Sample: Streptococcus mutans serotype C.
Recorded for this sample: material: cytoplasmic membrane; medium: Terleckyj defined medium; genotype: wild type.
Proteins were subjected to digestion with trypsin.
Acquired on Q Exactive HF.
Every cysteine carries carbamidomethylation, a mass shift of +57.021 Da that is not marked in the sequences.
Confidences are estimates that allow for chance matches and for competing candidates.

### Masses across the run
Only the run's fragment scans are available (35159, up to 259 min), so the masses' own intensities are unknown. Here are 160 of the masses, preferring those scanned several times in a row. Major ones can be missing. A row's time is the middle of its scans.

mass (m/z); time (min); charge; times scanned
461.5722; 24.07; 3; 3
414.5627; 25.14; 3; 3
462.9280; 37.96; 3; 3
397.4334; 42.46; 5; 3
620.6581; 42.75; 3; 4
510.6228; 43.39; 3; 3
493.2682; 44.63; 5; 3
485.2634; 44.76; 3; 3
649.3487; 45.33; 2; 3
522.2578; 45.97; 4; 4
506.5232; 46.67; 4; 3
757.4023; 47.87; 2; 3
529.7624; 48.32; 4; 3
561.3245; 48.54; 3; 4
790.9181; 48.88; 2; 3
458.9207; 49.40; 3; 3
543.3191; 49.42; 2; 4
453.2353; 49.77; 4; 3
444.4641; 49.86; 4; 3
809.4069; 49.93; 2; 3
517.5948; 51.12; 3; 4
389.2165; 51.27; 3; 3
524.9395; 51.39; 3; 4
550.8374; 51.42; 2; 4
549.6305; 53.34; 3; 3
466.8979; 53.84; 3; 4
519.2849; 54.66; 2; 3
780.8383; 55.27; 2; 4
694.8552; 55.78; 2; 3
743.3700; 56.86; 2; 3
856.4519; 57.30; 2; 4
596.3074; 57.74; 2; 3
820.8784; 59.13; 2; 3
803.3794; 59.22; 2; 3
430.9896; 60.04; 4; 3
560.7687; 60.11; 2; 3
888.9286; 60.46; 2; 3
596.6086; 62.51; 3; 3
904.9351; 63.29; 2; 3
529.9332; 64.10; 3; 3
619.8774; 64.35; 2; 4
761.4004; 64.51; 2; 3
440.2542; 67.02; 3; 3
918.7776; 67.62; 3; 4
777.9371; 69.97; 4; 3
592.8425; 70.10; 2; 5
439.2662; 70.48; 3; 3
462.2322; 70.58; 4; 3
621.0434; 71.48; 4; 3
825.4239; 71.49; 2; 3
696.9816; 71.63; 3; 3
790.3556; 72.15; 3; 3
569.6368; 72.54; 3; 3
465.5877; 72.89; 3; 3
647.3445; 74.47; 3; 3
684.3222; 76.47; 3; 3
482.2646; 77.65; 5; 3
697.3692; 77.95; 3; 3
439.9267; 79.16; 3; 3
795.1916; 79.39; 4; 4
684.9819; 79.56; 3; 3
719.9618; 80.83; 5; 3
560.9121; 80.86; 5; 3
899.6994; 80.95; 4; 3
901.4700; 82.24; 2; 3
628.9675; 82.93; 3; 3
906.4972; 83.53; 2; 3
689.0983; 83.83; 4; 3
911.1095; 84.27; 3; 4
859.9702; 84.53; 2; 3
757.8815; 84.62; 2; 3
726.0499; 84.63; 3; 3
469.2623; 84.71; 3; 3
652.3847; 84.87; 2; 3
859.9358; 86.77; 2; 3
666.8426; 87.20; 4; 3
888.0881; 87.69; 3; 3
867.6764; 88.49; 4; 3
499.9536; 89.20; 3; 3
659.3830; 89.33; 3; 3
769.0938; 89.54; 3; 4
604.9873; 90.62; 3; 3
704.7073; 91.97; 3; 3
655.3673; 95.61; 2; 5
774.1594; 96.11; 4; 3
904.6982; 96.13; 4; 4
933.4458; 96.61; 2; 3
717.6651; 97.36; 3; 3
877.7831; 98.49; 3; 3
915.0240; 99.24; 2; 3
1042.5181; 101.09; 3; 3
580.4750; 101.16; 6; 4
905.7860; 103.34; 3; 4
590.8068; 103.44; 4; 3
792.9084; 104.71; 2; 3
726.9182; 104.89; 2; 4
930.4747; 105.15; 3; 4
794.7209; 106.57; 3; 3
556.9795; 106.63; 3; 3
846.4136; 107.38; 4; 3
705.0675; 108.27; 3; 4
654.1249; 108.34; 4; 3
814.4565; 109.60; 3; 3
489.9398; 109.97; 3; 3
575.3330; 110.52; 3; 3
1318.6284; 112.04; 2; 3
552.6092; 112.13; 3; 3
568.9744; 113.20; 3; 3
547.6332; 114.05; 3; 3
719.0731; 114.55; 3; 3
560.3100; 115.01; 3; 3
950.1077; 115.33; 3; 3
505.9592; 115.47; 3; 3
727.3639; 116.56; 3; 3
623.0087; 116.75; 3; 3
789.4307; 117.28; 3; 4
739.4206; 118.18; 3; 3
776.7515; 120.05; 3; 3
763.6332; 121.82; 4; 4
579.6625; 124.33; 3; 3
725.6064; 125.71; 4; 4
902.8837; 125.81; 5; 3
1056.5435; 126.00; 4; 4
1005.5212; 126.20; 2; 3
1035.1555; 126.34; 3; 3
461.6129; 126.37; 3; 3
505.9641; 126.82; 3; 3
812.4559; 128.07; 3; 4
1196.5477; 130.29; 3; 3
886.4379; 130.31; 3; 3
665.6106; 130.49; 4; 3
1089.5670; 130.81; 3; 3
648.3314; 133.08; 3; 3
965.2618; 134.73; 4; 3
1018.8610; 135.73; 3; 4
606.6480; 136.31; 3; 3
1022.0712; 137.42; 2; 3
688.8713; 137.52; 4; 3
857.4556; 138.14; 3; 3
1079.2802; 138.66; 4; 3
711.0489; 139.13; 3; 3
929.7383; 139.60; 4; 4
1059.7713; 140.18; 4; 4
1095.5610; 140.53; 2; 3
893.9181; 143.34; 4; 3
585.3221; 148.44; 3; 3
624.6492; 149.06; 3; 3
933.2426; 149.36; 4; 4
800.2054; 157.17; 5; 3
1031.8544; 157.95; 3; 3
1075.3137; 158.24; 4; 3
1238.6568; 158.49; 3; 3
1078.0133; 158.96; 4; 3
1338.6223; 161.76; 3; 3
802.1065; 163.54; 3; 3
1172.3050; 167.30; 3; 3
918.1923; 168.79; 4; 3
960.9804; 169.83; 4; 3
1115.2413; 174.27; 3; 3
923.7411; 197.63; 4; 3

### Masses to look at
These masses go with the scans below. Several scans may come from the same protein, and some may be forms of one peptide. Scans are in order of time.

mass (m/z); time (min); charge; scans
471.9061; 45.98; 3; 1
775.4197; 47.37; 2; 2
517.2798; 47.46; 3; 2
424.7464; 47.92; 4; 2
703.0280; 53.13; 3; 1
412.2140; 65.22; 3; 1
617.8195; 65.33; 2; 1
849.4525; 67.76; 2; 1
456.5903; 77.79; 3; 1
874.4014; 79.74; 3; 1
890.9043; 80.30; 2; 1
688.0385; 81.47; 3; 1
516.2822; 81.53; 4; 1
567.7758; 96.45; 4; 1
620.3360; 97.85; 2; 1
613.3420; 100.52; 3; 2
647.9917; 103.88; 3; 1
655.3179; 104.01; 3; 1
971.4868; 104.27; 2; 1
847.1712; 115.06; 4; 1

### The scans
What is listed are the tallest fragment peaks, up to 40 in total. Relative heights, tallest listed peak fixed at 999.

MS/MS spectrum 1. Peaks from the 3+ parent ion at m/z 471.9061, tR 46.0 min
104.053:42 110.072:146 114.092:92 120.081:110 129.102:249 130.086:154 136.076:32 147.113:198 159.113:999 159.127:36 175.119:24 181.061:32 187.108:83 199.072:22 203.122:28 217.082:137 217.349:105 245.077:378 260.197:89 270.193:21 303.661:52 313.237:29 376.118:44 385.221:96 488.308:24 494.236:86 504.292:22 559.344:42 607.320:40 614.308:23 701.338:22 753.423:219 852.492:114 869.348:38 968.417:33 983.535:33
Sequence: SVDEMVGHAEVLK - 0.99
What each peak is: y1 = 147.113, y2 = 260.197, y4 = 488.308, y5 = 559.344, y7 = 753.423, y8 = 852.492, y9 = 983.535, y11++ = 614.308, b2 = 187.108, y1-H2O = 129.102, y1-NH3 = 130.086, a2 = 159.113, int. DE-CO = 217.082, int. DE = 245.077, int. DEM = 376.118, imm. M = 104.053, imm. H = 110.072

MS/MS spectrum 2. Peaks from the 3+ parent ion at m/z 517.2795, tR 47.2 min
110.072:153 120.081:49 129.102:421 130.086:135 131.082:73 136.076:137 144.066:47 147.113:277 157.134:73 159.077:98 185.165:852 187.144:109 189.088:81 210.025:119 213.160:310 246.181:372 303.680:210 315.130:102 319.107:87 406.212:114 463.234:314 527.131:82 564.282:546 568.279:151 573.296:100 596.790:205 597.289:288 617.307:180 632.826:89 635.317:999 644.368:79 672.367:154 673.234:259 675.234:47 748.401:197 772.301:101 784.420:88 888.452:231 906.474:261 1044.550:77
Sequence: LVSSTGVGTIATGCVK - 0.99
What each peak is: y1 = 147.113, y2 = 246.181, y3 = 406.212, y4 = 463.234, y5 = 564.282, y6 = 635.317, y7 = 748.401, y9 = 906.474, b2 = 213.160, b7 = 644.368, y1-H2O = 129.102, y1-NH3 = 130.086, y6-H2O = 617.307, y9-H2O = 888.452, y11-H2O = 1044.550, b9-H2O = 784.420, a2 = 185.165, int. TG-CO = 131.082, int. TG = 159.077, int. ST = 189.088, int. TGC = 319.107

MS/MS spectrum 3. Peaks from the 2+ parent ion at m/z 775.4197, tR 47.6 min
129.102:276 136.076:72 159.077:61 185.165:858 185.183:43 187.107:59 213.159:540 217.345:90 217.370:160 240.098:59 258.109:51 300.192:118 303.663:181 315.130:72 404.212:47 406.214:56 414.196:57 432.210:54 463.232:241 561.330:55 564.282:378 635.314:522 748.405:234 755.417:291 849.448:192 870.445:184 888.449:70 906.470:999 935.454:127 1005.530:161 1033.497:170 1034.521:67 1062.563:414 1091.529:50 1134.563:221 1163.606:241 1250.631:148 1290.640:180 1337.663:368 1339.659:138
Same neutral mass as scan 2, in a different charge state and at about the same time. The peaks in common include that scan's b2, y3, y4, y5, y6, y7 and y9.
Sequence: LVSSTGVGTIATGCVK - 0.99
What each peak is: y3 = 406.214, y4 = 463.232, y5 = 564.282, y6 = 635.314, y7 = 748.405, y8 = 849.448, y9 = 906.470, y10 = 1005.530, y11 = 1062.563, y12 = 1163.606, y13 = 1250.631, y14 = 1337.663, b2 = 213.159, b3 = 300.192, y1-H2O = 129.102, y9-H2O = 888.449, a2 = 185.165, int. TG = 159.077, int. VS = 187.107

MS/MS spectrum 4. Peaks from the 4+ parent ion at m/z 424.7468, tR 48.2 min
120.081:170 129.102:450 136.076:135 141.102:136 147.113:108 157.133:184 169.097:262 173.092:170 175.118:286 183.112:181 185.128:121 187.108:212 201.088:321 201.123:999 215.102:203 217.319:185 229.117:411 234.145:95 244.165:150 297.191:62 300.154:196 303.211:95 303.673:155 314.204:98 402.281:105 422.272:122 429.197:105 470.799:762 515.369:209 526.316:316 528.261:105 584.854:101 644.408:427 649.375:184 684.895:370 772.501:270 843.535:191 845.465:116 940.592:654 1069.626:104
Sequence: VDLAEVEPAKEIVKR - 0.99
What each peak is: y1 = 175.118, y2 = 303.211, y3 = 402.281, y4 = 515.369, y5 = 644.408, y6 = 772.501, y7 = 843.535, y7++ = 422.272, y8 = 940.592, y8++ = 470.799, y8+++ = 314.204, y9 = 1069.626, y10++ = 584.854, y11++ = 649.375, y12++ = 684.895, b2 = 215.102, b5 = 528.261, y9-H2O++ = 526.316, a2 = 187.108, int. PA-CO = 141.102, int. LA-CO = 157.133, int. PA = 169.097, int. AE-CO = 173.092, int. LA = 185.128, int. AE = 201.088, int. DL-CO = 201.123, int. DL = 229.117, int. PAK = 297.191, int. DLA = 300.154, int. DLAE = 429.197

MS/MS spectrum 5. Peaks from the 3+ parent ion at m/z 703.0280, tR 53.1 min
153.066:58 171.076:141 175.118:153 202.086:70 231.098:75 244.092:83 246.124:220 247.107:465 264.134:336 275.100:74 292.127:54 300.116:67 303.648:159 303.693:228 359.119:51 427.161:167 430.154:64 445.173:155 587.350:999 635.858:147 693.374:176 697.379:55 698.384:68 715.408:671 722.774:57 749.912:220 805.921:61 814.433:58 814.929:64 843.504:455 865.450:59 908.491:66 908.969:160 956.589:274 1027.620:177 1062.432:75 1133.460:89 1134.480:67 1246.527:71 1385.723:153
Sequence: QYSTELDNEALKQPTTLR - 0.99
What each peak is: y1 = 175.118, y5 = 587.350, y6 = 715.408, y7 = 843.504, y8 = 956.589, y9 = 1027.620, y11++ = 635.858, y12 = 1385.723, y12++ = 693.374, y13++ = 749.912, y14++ = 814.433, b2 = 292.127, y6-NH3 = 698.384, y14-NH3++ = 805.921, b2-NH3 = 275.100, b9-H2O = 1062.432, b10-H2O = 1133.460, a2 = 264.134, int. TE = 231.098, int. NE = 244.092, int. DNE = 359.119, int. DNEA = 430.154, y14++ 13C = 814.929

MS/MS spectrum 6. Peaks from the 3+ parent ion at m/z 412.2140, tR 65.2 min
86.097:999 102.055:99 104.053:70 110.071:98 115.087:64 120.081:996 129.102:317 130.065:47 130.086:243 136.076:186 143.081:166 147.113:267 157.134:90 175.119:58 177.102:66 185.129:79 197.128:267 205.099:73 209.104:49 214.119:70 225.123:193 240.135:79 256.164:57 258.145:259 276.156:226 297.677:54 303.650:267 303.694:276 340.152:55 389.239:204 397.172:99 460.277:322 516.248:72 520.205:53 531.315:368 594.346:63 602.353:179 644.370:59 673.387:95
Sequence: ELDGFAAAAIEK - 0.99
What each peak is: y1 = 147.113, y2 = 276.156, y3 = 389.239, y4 = 460.277, y5 = 531.315, y6 = 602.353, y7 = 673.387, y1-H2O = 129.102, y1-NH3 = 130.086, y2-H2O = 258.145, b2-H2O = 225.123, b3-H2O = 340.152, b4-H2O = 397.172, a1 = 102.055, int. AA-CO = 115.087, int. AA = 143.081, int. AI-CO = 157.134, int. GF-CO = 177.102, int. AI = 185.129, int. GF = 205.099, int. AAA = 214.119, int. AAI = 256.164, imm. L/I = 86.097, imm. F = 120.081

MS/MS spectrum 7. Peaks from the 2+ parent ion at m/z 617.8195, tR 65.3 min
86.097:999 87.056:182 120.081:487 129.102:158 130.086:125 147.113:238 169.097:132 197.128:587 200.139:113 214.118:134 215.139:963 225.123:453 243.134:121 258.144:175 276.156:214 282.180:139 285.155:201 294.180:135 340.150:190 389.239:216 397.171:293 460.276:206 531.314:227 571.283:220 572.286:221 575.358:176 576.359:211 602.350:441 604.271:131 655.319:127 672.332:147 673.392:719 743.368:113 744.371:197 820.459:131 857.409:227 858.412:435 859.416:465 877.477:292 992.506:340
Same neutral mass as scan 6, at another charge and at about the same time. Recurring here: scan 6's y1, y2, y3, y4, y5, y6 and y7.
Sequence: ELDGFAAAAIEK - 0.99
What each peak is: y1 = 147.113, y2 = 276.156, y3 = 389.239, y4 = 460.276, y5 = 531.314, y6 = 602.350, y7 = 673.392, y8 = 820.459, y9 = 877.477, y10 = 992.506, b2 = 243.134, y1-H2O = 129.102, y1-NH3 = 130.086, y2-H2O = 258.144, b2-H2O = 225.123, b3-H2O = 340.150, b4-H2O = 397.171, a2 = 215.139, int. AAA = 214.118, int. AAAA = 285.155, imm. L/I = 86.097, imm. F = 120.081
Further peaks fit a co-eluting peptide: RGELDTANISNTPALFK, 3+, precursor 616.33. Ions: y2 = 294.180, b5 = 571.283, y5 = 575.358, b6 = 672.332, b7 = 743.368, b8 = 857.409

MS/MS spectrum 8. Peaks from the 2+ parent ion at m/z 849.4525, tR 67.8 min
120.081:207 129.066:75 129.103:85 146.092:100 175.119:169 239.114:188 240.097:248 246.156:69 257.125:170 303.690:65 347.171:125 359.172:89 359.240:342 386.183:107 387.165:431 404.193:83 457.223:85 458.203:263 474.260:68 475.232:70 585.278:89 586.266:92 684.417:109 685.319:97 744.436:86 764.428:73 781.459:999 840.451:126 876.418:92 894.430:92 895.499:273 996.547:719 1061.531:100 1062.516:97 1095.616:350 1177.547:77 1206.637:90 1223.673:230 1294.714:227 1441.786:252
Sequence: QQFAQVTNPPIDAIR - 0.99
What each peak is: y1 = 175.119, y3 = 359.240, y7 = 781.459, y8 = 895.499, y9 = 996.547, y10 = 1095.616, y11 = 1223.673, y12 = 1294.714, y13 = 1441.786, b2 = 257.125, b3 = 404.193, b4 = 475.232, y7-NH3 = 764.428, b2-H2O = 239.114, b2-NH3 = 240.097, b3-H2O = 386.183, b3-NH3 = 387.165, b4-H2O = 457.223, b4-NH3 = 458.203, b5-H2O = 585.278, b5-NH3 = 586.266, b11-H2O = 1206.637, p-H2O++ = 840.451, int. QFA = 347.171, imm. F = 120.081

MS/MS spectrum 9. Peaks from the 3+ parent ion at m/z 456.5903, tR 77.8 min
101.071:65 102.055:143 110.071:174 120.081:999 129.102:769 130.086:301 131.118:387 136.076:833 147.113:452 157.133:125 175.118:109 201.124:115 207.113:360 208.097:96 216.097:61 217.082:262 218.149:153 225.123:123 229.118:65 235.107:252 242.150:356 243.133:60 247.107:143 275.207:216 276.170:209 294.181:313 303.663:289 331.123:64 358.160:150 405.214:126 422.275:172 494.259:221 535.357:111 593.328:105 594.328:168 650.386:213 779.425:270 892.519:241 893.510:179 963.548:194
Sequence: LQYALEDLFKK - 0.99
What each peak is: y1 = 147.113, y2 = 275.207, y3 = 422.275, y4 = 535.357, y5 = 650.386, y6 = 779.425, y7 = 892.519, y8 = 963.548, b2 = 242.150, b3 = 405.214, y1-H2O = 129.102, y1-NH3 = 130.086, b2-NH3 = 225.123, int. DL-CO = 201.124, int. YA-CO = 207.113, int. DL = 229.118, int. YA = 235.107, int. LE = 243.133, int. FK = 276.170, int. LED = 358.160, imm. Q = 101.071, imm. E = 102.055, imm. F = 120.081, imm. Y = 136.076

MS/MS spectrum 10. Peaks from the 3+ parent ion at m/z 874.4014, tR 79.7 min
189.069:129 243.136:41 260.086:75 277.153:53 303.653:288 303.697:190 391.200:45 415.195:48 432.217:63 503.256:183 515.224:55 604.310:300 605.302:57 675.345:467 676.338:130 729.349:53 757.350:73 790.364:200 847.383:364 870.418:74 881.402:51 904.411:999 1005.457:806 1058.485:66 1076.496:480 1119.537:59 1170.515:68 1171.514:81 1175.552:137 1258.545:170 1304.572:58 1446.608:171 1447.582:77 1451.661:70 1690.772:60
Sequence: GMSGDELELHTFEVATGGDATAQER - 0.99
What each peak is: y3 = 432.217, y4 = 503.256, y5 = 604.310, y6 = 675.345, y7 = 790.364, y8 = 847.383, y9 = 904.411, y10 = 1005.457, y11 = 1076.496, y12 = 1175.552, y14 = 1451.661, b2 = 189.069, b11 = 1170.515, b13 = 1446.608, y3-NH3 = 415.195, y11-H2O = 1058.485, int. SGD = 260.086, int. HTFE = 515.224, b11 13C = 1171.514

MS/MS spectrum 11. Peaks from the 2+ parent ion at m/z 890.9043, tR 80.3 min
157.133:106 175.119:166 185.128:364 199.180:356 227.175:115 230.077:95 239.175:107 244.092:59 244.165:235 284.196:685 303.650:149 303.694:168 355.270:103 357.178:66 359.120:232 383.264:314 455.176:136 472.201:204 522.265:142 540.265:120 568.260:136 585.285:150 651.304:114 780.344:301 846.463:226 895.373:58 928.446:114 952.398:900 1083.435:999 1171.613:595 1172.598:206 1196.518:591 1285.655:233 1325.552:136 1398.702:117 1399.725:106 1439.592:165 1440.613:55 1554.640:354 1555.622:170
Sequence: ILDNELMGDEEFAER - 0.99
What each peak is: y1 = 175.119, y4 = 522.265, y5 = 651.304, y6 = 780.344, y7 = 895.373, y8 = 952.398, y9 = 1083.435, y10 = 1196.518, y11 = 1325.552, y12 = 1439.592, y13 = 1554.640, b2 = 227.175, b5 = 585.285, b5-NH3 = 568.260, a2 = 199.180, int. DN = 230.077, int. NE = 244.092, int. NEL = 357.178, int. DNE = 359.120, int. LDNE = 472.201
Further peaks fit a co-eluting peptide: ALVVINPNNPTGALYPK, 2+, precursor 891.00. Ions: b2 = 185.128, y2 = 244.165, b3 = 284.196, b4 = 383.264, y8 = 846.463, y12 = 1285.655

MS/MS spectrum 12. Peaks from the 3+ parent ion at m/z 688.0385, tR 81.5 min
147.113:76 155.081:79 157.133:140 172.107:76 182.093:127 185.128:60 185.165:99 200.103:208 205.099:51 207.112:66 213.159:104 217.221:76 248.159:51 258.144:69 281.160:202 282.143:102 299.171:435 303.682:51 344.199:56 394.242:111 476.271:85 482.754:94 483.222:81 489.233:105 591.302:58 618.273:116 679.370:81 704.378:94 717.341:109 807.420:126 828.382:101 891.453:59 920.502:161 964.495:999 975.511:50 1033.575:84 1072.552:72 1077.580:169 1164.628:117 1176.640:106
Sequence: QRDEALDHVLLFGPPGLGK - 0.60 / anything else - 0.40
What each peak is: y1 = 147.113, b7 = 828.382, b8++ = 483.222
Further peaks fit a co-eluting peptide: QAVIPYLDEVTK, 2+, precursor 688.38. Ions: b2 = 200.103, y2 = 248.159, b3 = 299.171, y4 = 476.271, y5 = 591.302, y6 = 704.378, y8 = 964.495, y9 = 1077.580

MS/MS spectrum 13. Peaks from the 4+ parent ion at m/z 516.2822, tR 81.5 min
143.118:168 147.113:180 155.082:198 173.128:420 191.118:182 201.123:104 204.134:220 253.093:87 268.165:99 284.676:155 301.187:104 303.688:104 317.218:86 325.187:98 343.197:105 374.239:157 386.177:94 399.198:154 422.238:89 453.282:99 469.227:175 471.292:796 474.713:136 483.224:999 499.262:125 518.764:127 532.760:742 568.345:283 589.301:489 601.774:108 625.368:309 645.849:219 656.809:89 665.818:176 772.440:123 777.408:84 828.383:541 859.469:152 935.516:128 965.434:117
Sequence: QRDEALDHVLLFGPPGLGK - 0.99
What each peak is: y1 = 147.113, y2 = 204.134, y3 = 317.218, y4 = 374.239, y5 = 471.292, y6 = 568.345, y6++ = 284.676, y7 = 625.368, y8 = 772.440, b7 = 828.383, b8 = 965.434, b8++ = 483.224, b9++ = 532.760, b10++ = 589.301, b11++ = 645.849, b8-NH3++ = 474.713, int. GP = 155.082, int. DH = 253.093, int. PGL = 268.165, int. PGLG = 325.187, int. PPGLG = 422.238

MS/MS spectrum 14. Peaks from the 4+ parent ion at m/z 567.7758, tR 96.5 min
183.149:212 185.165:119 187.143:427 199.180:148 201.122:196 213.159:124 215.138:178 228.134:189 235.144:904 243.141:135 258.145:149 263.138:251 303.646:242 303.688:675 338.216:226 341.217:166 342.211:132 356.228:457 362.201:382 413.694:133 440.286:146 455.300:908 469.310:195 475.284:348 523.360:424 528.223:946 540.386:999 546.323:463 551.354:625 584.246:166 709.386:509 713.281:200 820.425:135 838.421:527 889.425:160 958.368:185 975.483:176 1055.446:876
Sequence: VYPSDFHEINDIEYALSQK - 0.90
What each peak is: y3 = 362.201, y4 = 475.284, y5 = 546.323, y6 = 709.386, y7 = 838.421, b2 = 263.138, y2-NH3 = 258.145, y7-H2O = 820.425, a2 = 235.144, int. PSDFH = 584.246, int. PSDFHE = 713.281

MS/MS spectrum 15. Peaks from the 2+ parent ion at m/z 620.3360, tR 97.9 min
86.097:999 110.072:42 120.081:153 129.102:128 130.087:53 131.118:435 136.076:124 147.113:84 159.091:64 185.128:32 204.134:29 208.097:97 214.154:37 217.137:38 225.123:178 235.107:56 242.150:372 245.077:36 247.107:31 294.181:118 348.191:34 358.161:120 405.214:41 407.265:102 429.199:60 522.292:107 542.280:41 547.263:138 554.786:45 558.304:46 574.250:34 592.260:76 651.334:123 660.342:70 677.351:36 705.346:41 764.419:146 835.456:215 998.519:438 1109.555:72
Relative to scan 9, this peptide measures about 128.09 Da lighter. The peaks in common include that scan's b2, b3 and y1. Moved by the same mass: scan 9's y3 to 294.181 (y2 here), y4 to 407.265 (y3 here), y5 to 522.292 (y4 here), y6 to 651.334 (y5 here), y7 to 764.419 (y6 here).
Sequence: LQYALEDLFK - 0.99
What each peak is: y1 = 147.113, y2 = 294.181, y3 = 407.265, y4 = 522.292, y5 = 651.334, y6 = 764.419, y7 = 835.456, y8 = 998.519, b2 = 242.150, b3 = 405.214, y1-H2O = 129.102, y1-NH3 = 130.087, y9-NH3 = 1109.555, y9-H2O++ = 554.786, b2-NH3 = 225.123, a2 = 214.154, int. AL = 185.128, int. YA = 235.107, int. ED = 245.077, int. YAL = 348.191, int. LED = 358.161, int. ALED = 429.199, imm. L/I = 86.097, imm. F = 120.081, imm. Y = 136.076

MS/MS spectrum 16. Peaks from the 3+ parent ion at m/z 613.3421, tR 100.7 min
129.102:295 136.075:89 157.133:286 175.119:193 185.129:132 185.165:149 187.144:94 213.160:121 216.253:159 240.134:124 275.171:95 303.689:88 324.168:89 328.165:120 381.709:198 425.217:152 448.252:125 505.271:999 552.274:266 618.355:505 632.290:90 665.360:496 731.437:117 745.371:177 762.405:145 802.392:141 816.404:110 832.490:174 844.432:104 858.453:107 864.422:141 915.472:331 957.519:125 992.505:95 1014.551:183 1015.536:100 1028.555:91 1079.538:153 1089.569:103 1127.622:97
Sequence: SVHLDLPPFTLIGATTR - 0.99
What each peak is: y1 = 175.119, y4 = 448.252, y5 = 505.271, y6 = 618.355, y7 = 731.437, y8 = 832.490, b3 = 324.168, b5 = 552.274, b6 = 665.360, b7 = 762.405, b7++ = 381.709, b10-H2O = 1089.569

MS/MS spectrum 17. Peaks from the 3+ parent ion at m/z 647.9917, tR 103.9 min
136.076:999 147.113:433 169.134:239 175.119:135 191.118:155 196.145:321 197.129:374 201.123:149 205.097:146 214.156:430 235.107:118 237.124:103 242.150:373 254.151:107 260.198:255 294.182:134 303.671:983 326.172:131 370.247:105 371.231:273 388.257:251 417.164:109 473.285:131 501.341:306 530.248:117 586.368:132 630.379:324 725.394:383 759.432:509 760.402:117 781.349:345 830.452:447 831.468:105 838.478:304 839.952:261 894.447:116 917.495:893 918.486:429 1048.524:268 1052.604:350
Sequence: FGVNAEYLMSAEELQIK - 0.99
What each peak is: y1 = 147.113, y2 = 260.198, y3 = 388.257, y4 = 501.341, y5 = 630.379, y6 = 759.432, y7 = 830.452, y8 = 917.495, y9 = 1048.524, b2 = 205.097, b7 = 781.349, b8 = 894.447, y3-H2O = 370.247, y3-NH3 = 371.231, int. LQ-CO = 214.156, int. LQ = 242.150, int. SAEE = 417.164, imm. Y = 136.076

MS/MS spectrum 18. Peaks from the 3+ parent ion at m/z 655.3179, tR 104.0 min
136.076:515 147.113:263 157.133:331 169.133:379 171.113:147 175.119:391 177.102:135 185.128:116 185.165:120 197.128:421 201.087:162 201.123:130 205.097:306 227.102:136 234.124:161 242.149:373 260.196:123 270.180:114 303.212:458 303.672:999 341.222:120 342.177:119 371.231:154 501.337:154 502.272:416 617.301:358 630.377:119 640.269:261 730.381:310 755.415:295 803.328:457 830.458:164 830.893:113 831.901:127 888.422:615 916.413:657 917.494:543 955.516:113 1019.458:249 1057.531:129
Compared with scan 17, this peptide measures about 21.98 Da heavier. Shared peaks include scan 17's b2, y1, y2, y4, y5, y7 and y8. Shifted by that mass: that scan's b7 to 803.328, b8 to 916.413.
Sequence: FGVNAEYLMSAEELQIK plus a sodium ion in place of a proton (+21.982 Da), site not determined - 0.90
What each peak is: y1 = 147.113, y2 = 260.196, y4 = 501.337, y5 = 630.377, y7 = 830.458, y8 = 917.494, y14++ = 830.893, b2 = 205.097, b6 = 640.269, b7 = 803.328, b8 = 916.413, y3-NH3 = 371.231, a2 = 177.102, a8 = 888.422, int. GVNA = 342.177, imm. Y = 136.076

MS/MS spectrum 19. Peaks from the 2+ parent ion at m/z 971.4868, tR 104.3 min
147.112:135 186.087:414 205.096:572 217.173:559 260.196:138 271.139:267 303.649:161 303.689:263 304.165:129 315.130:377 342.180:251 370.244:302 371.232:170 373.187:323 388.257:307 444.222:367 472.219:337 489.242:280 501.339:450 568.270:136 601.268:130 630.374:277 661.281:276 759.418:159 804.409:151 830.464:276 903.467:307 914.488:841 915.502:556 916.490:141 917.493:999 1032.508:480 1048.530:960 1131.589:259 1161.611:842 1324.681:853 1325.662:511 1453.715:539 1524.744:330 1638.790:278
Same neutral mass as scan 17, at another charge and at about the same time. The peaks in common include scan 17's y2, y3, y4, y5, y6, y7, y8 and y9.
Sequence: FGVNAEYLMSAEELQIK - 0.99
What each peak is: y1 = 147.112, y2 = 260.196, y3 = 388.257, y4 = 501.339, y5 = 630.374, y6 = 759.418, y7 = 830.464, y8 = 917.493, y9 = 1048.530, y10 = 1161.611, y11 = 1324.681, y12 = 1453.715, y13 = 1524.744, y14 = 1638.790, b2 = 205.096, b3 = 304.165, b5 = 489.242, y3-H2O = 370.244, y3-NH3 = 371.232, b5-NH3 = 472.219, b6-NH3 = 601.268, int. NA = 186.087, int. GVN = 271.139, int. NAE = 315.130

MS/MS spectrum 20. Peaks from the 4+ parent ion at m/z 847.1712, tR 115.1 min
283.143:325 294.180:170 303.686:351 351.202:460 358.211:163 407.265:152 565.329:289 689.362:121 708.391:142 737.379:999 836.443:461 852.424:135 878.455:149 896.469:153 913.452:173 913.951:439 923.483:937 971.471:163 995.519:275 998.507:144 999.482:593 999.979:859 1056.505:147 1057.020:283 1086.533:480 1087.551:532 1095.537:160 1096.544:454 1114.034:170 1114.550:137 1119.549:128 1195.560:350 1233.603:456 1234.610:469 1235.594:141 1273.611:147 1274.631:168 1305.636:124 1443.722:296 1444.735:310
Sequence: YKTTTLSTVYDLGDSDNN(+0.98)RLQYALEDLFK with an M+1 precursor - 0.40 / YKTTTLSTVYDLGDSDN(+0.98)NRLQYALEDLFK with an M+1 precursor - 0.35 / YKTTTLSTVYDLGDSDNNRLQ(+0.98)YALEDLFK with an M+1 precursor - 0.15
What each peak is (top candidate): y2 = 294.180, y3 = 407.265, y8 = 998.507, y15++ = 913.951, y16++ = 971.471, y17++ = 999.979, y18++ = 1056.505, y19++ = 1114.034, y20++ = 1195.560, b6 = 708.391, b8 = 896.469, b11 = 1273.611, b13 = 1443.722, b8-H2O = 878.455, b13 13C = 1444.735

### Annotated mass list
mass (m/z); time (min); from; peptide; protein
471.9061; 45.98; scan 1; SVDEMVGHAEVLK; gltB
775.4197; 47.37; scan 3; LVSSTGVGTIATGCVK; gltB
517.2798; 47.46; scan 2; LVSSTGVGTIATGCVK; gltB
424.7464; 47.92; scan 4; VDLAEVEPAKEIVKR; gltB
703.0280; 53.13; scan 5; QYSTELDNEALKQPTTLR; gltB
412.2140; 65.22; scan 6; ELDGFAAAAIEK; gltB
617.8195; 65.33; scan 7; ELDGFAAAAIEK; gltB
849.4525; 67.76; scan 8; QQFAQVTNPPIDAIR; gltB
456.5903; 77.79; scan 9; LQYALEDLFKK; gltB
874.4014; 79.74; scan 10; GMSGDELELHTFEVATGGDATAQER; gltB
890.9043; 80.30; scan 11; ILDNELMGDEEFAER; ruvB
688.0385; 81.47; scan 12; QRDEALDHVLLFGPPGLGK (uncertain); ruvB, if the peptide is right
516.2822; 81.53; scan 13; QRDEALDHVLLFGPPGLGK; ruvB
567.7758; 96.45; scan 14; VYPSDFHEINDIEYALSQK; gltB
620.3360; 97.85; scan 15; LQYALEDLFK; gltB
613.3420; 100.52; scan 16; SVHLDLPPFTLIGATTR; ruvB
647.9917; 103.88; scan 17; FGVNAEYLMSAEELQIK; gltB
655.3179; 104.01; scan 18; FGVNAEYLMSAEELQIK plus a sodium ion in place of a proton (+21.982 Da), site not determined; gltB
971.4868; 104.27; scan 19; FGVNAEYLMSAEELQIK; gltB
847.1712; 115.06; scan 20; YKTTTLSTVYDLGDSDNN(+0.98)RLQYALEDLFK with an M+1 precursor (uncertain); gltB

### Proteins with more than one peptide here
- Scans 1, 2, 3, 4, 5, 6, 7, 8, 9, 10, 14, 15, 17, 18, 19 and 20: 12 peptides of Glutamate synthase large subunit (gltB, A0AAX1K0V6). These scans cover residues 501-515, 566-595, 808-825, 837-851, 914-930, 999-1014, 1156-1168, 1208-1219 and 1451-1494 of its 1505 residues.
- Scans 11, 13 and 16: 3 peptides of Holliday junction branch migration complex subunit RuvB (ruvB, Q8DWI4). These scans cover residues 17-31, 60-78 and 157-173 of its 344 residues. Scan 12 may belong here too.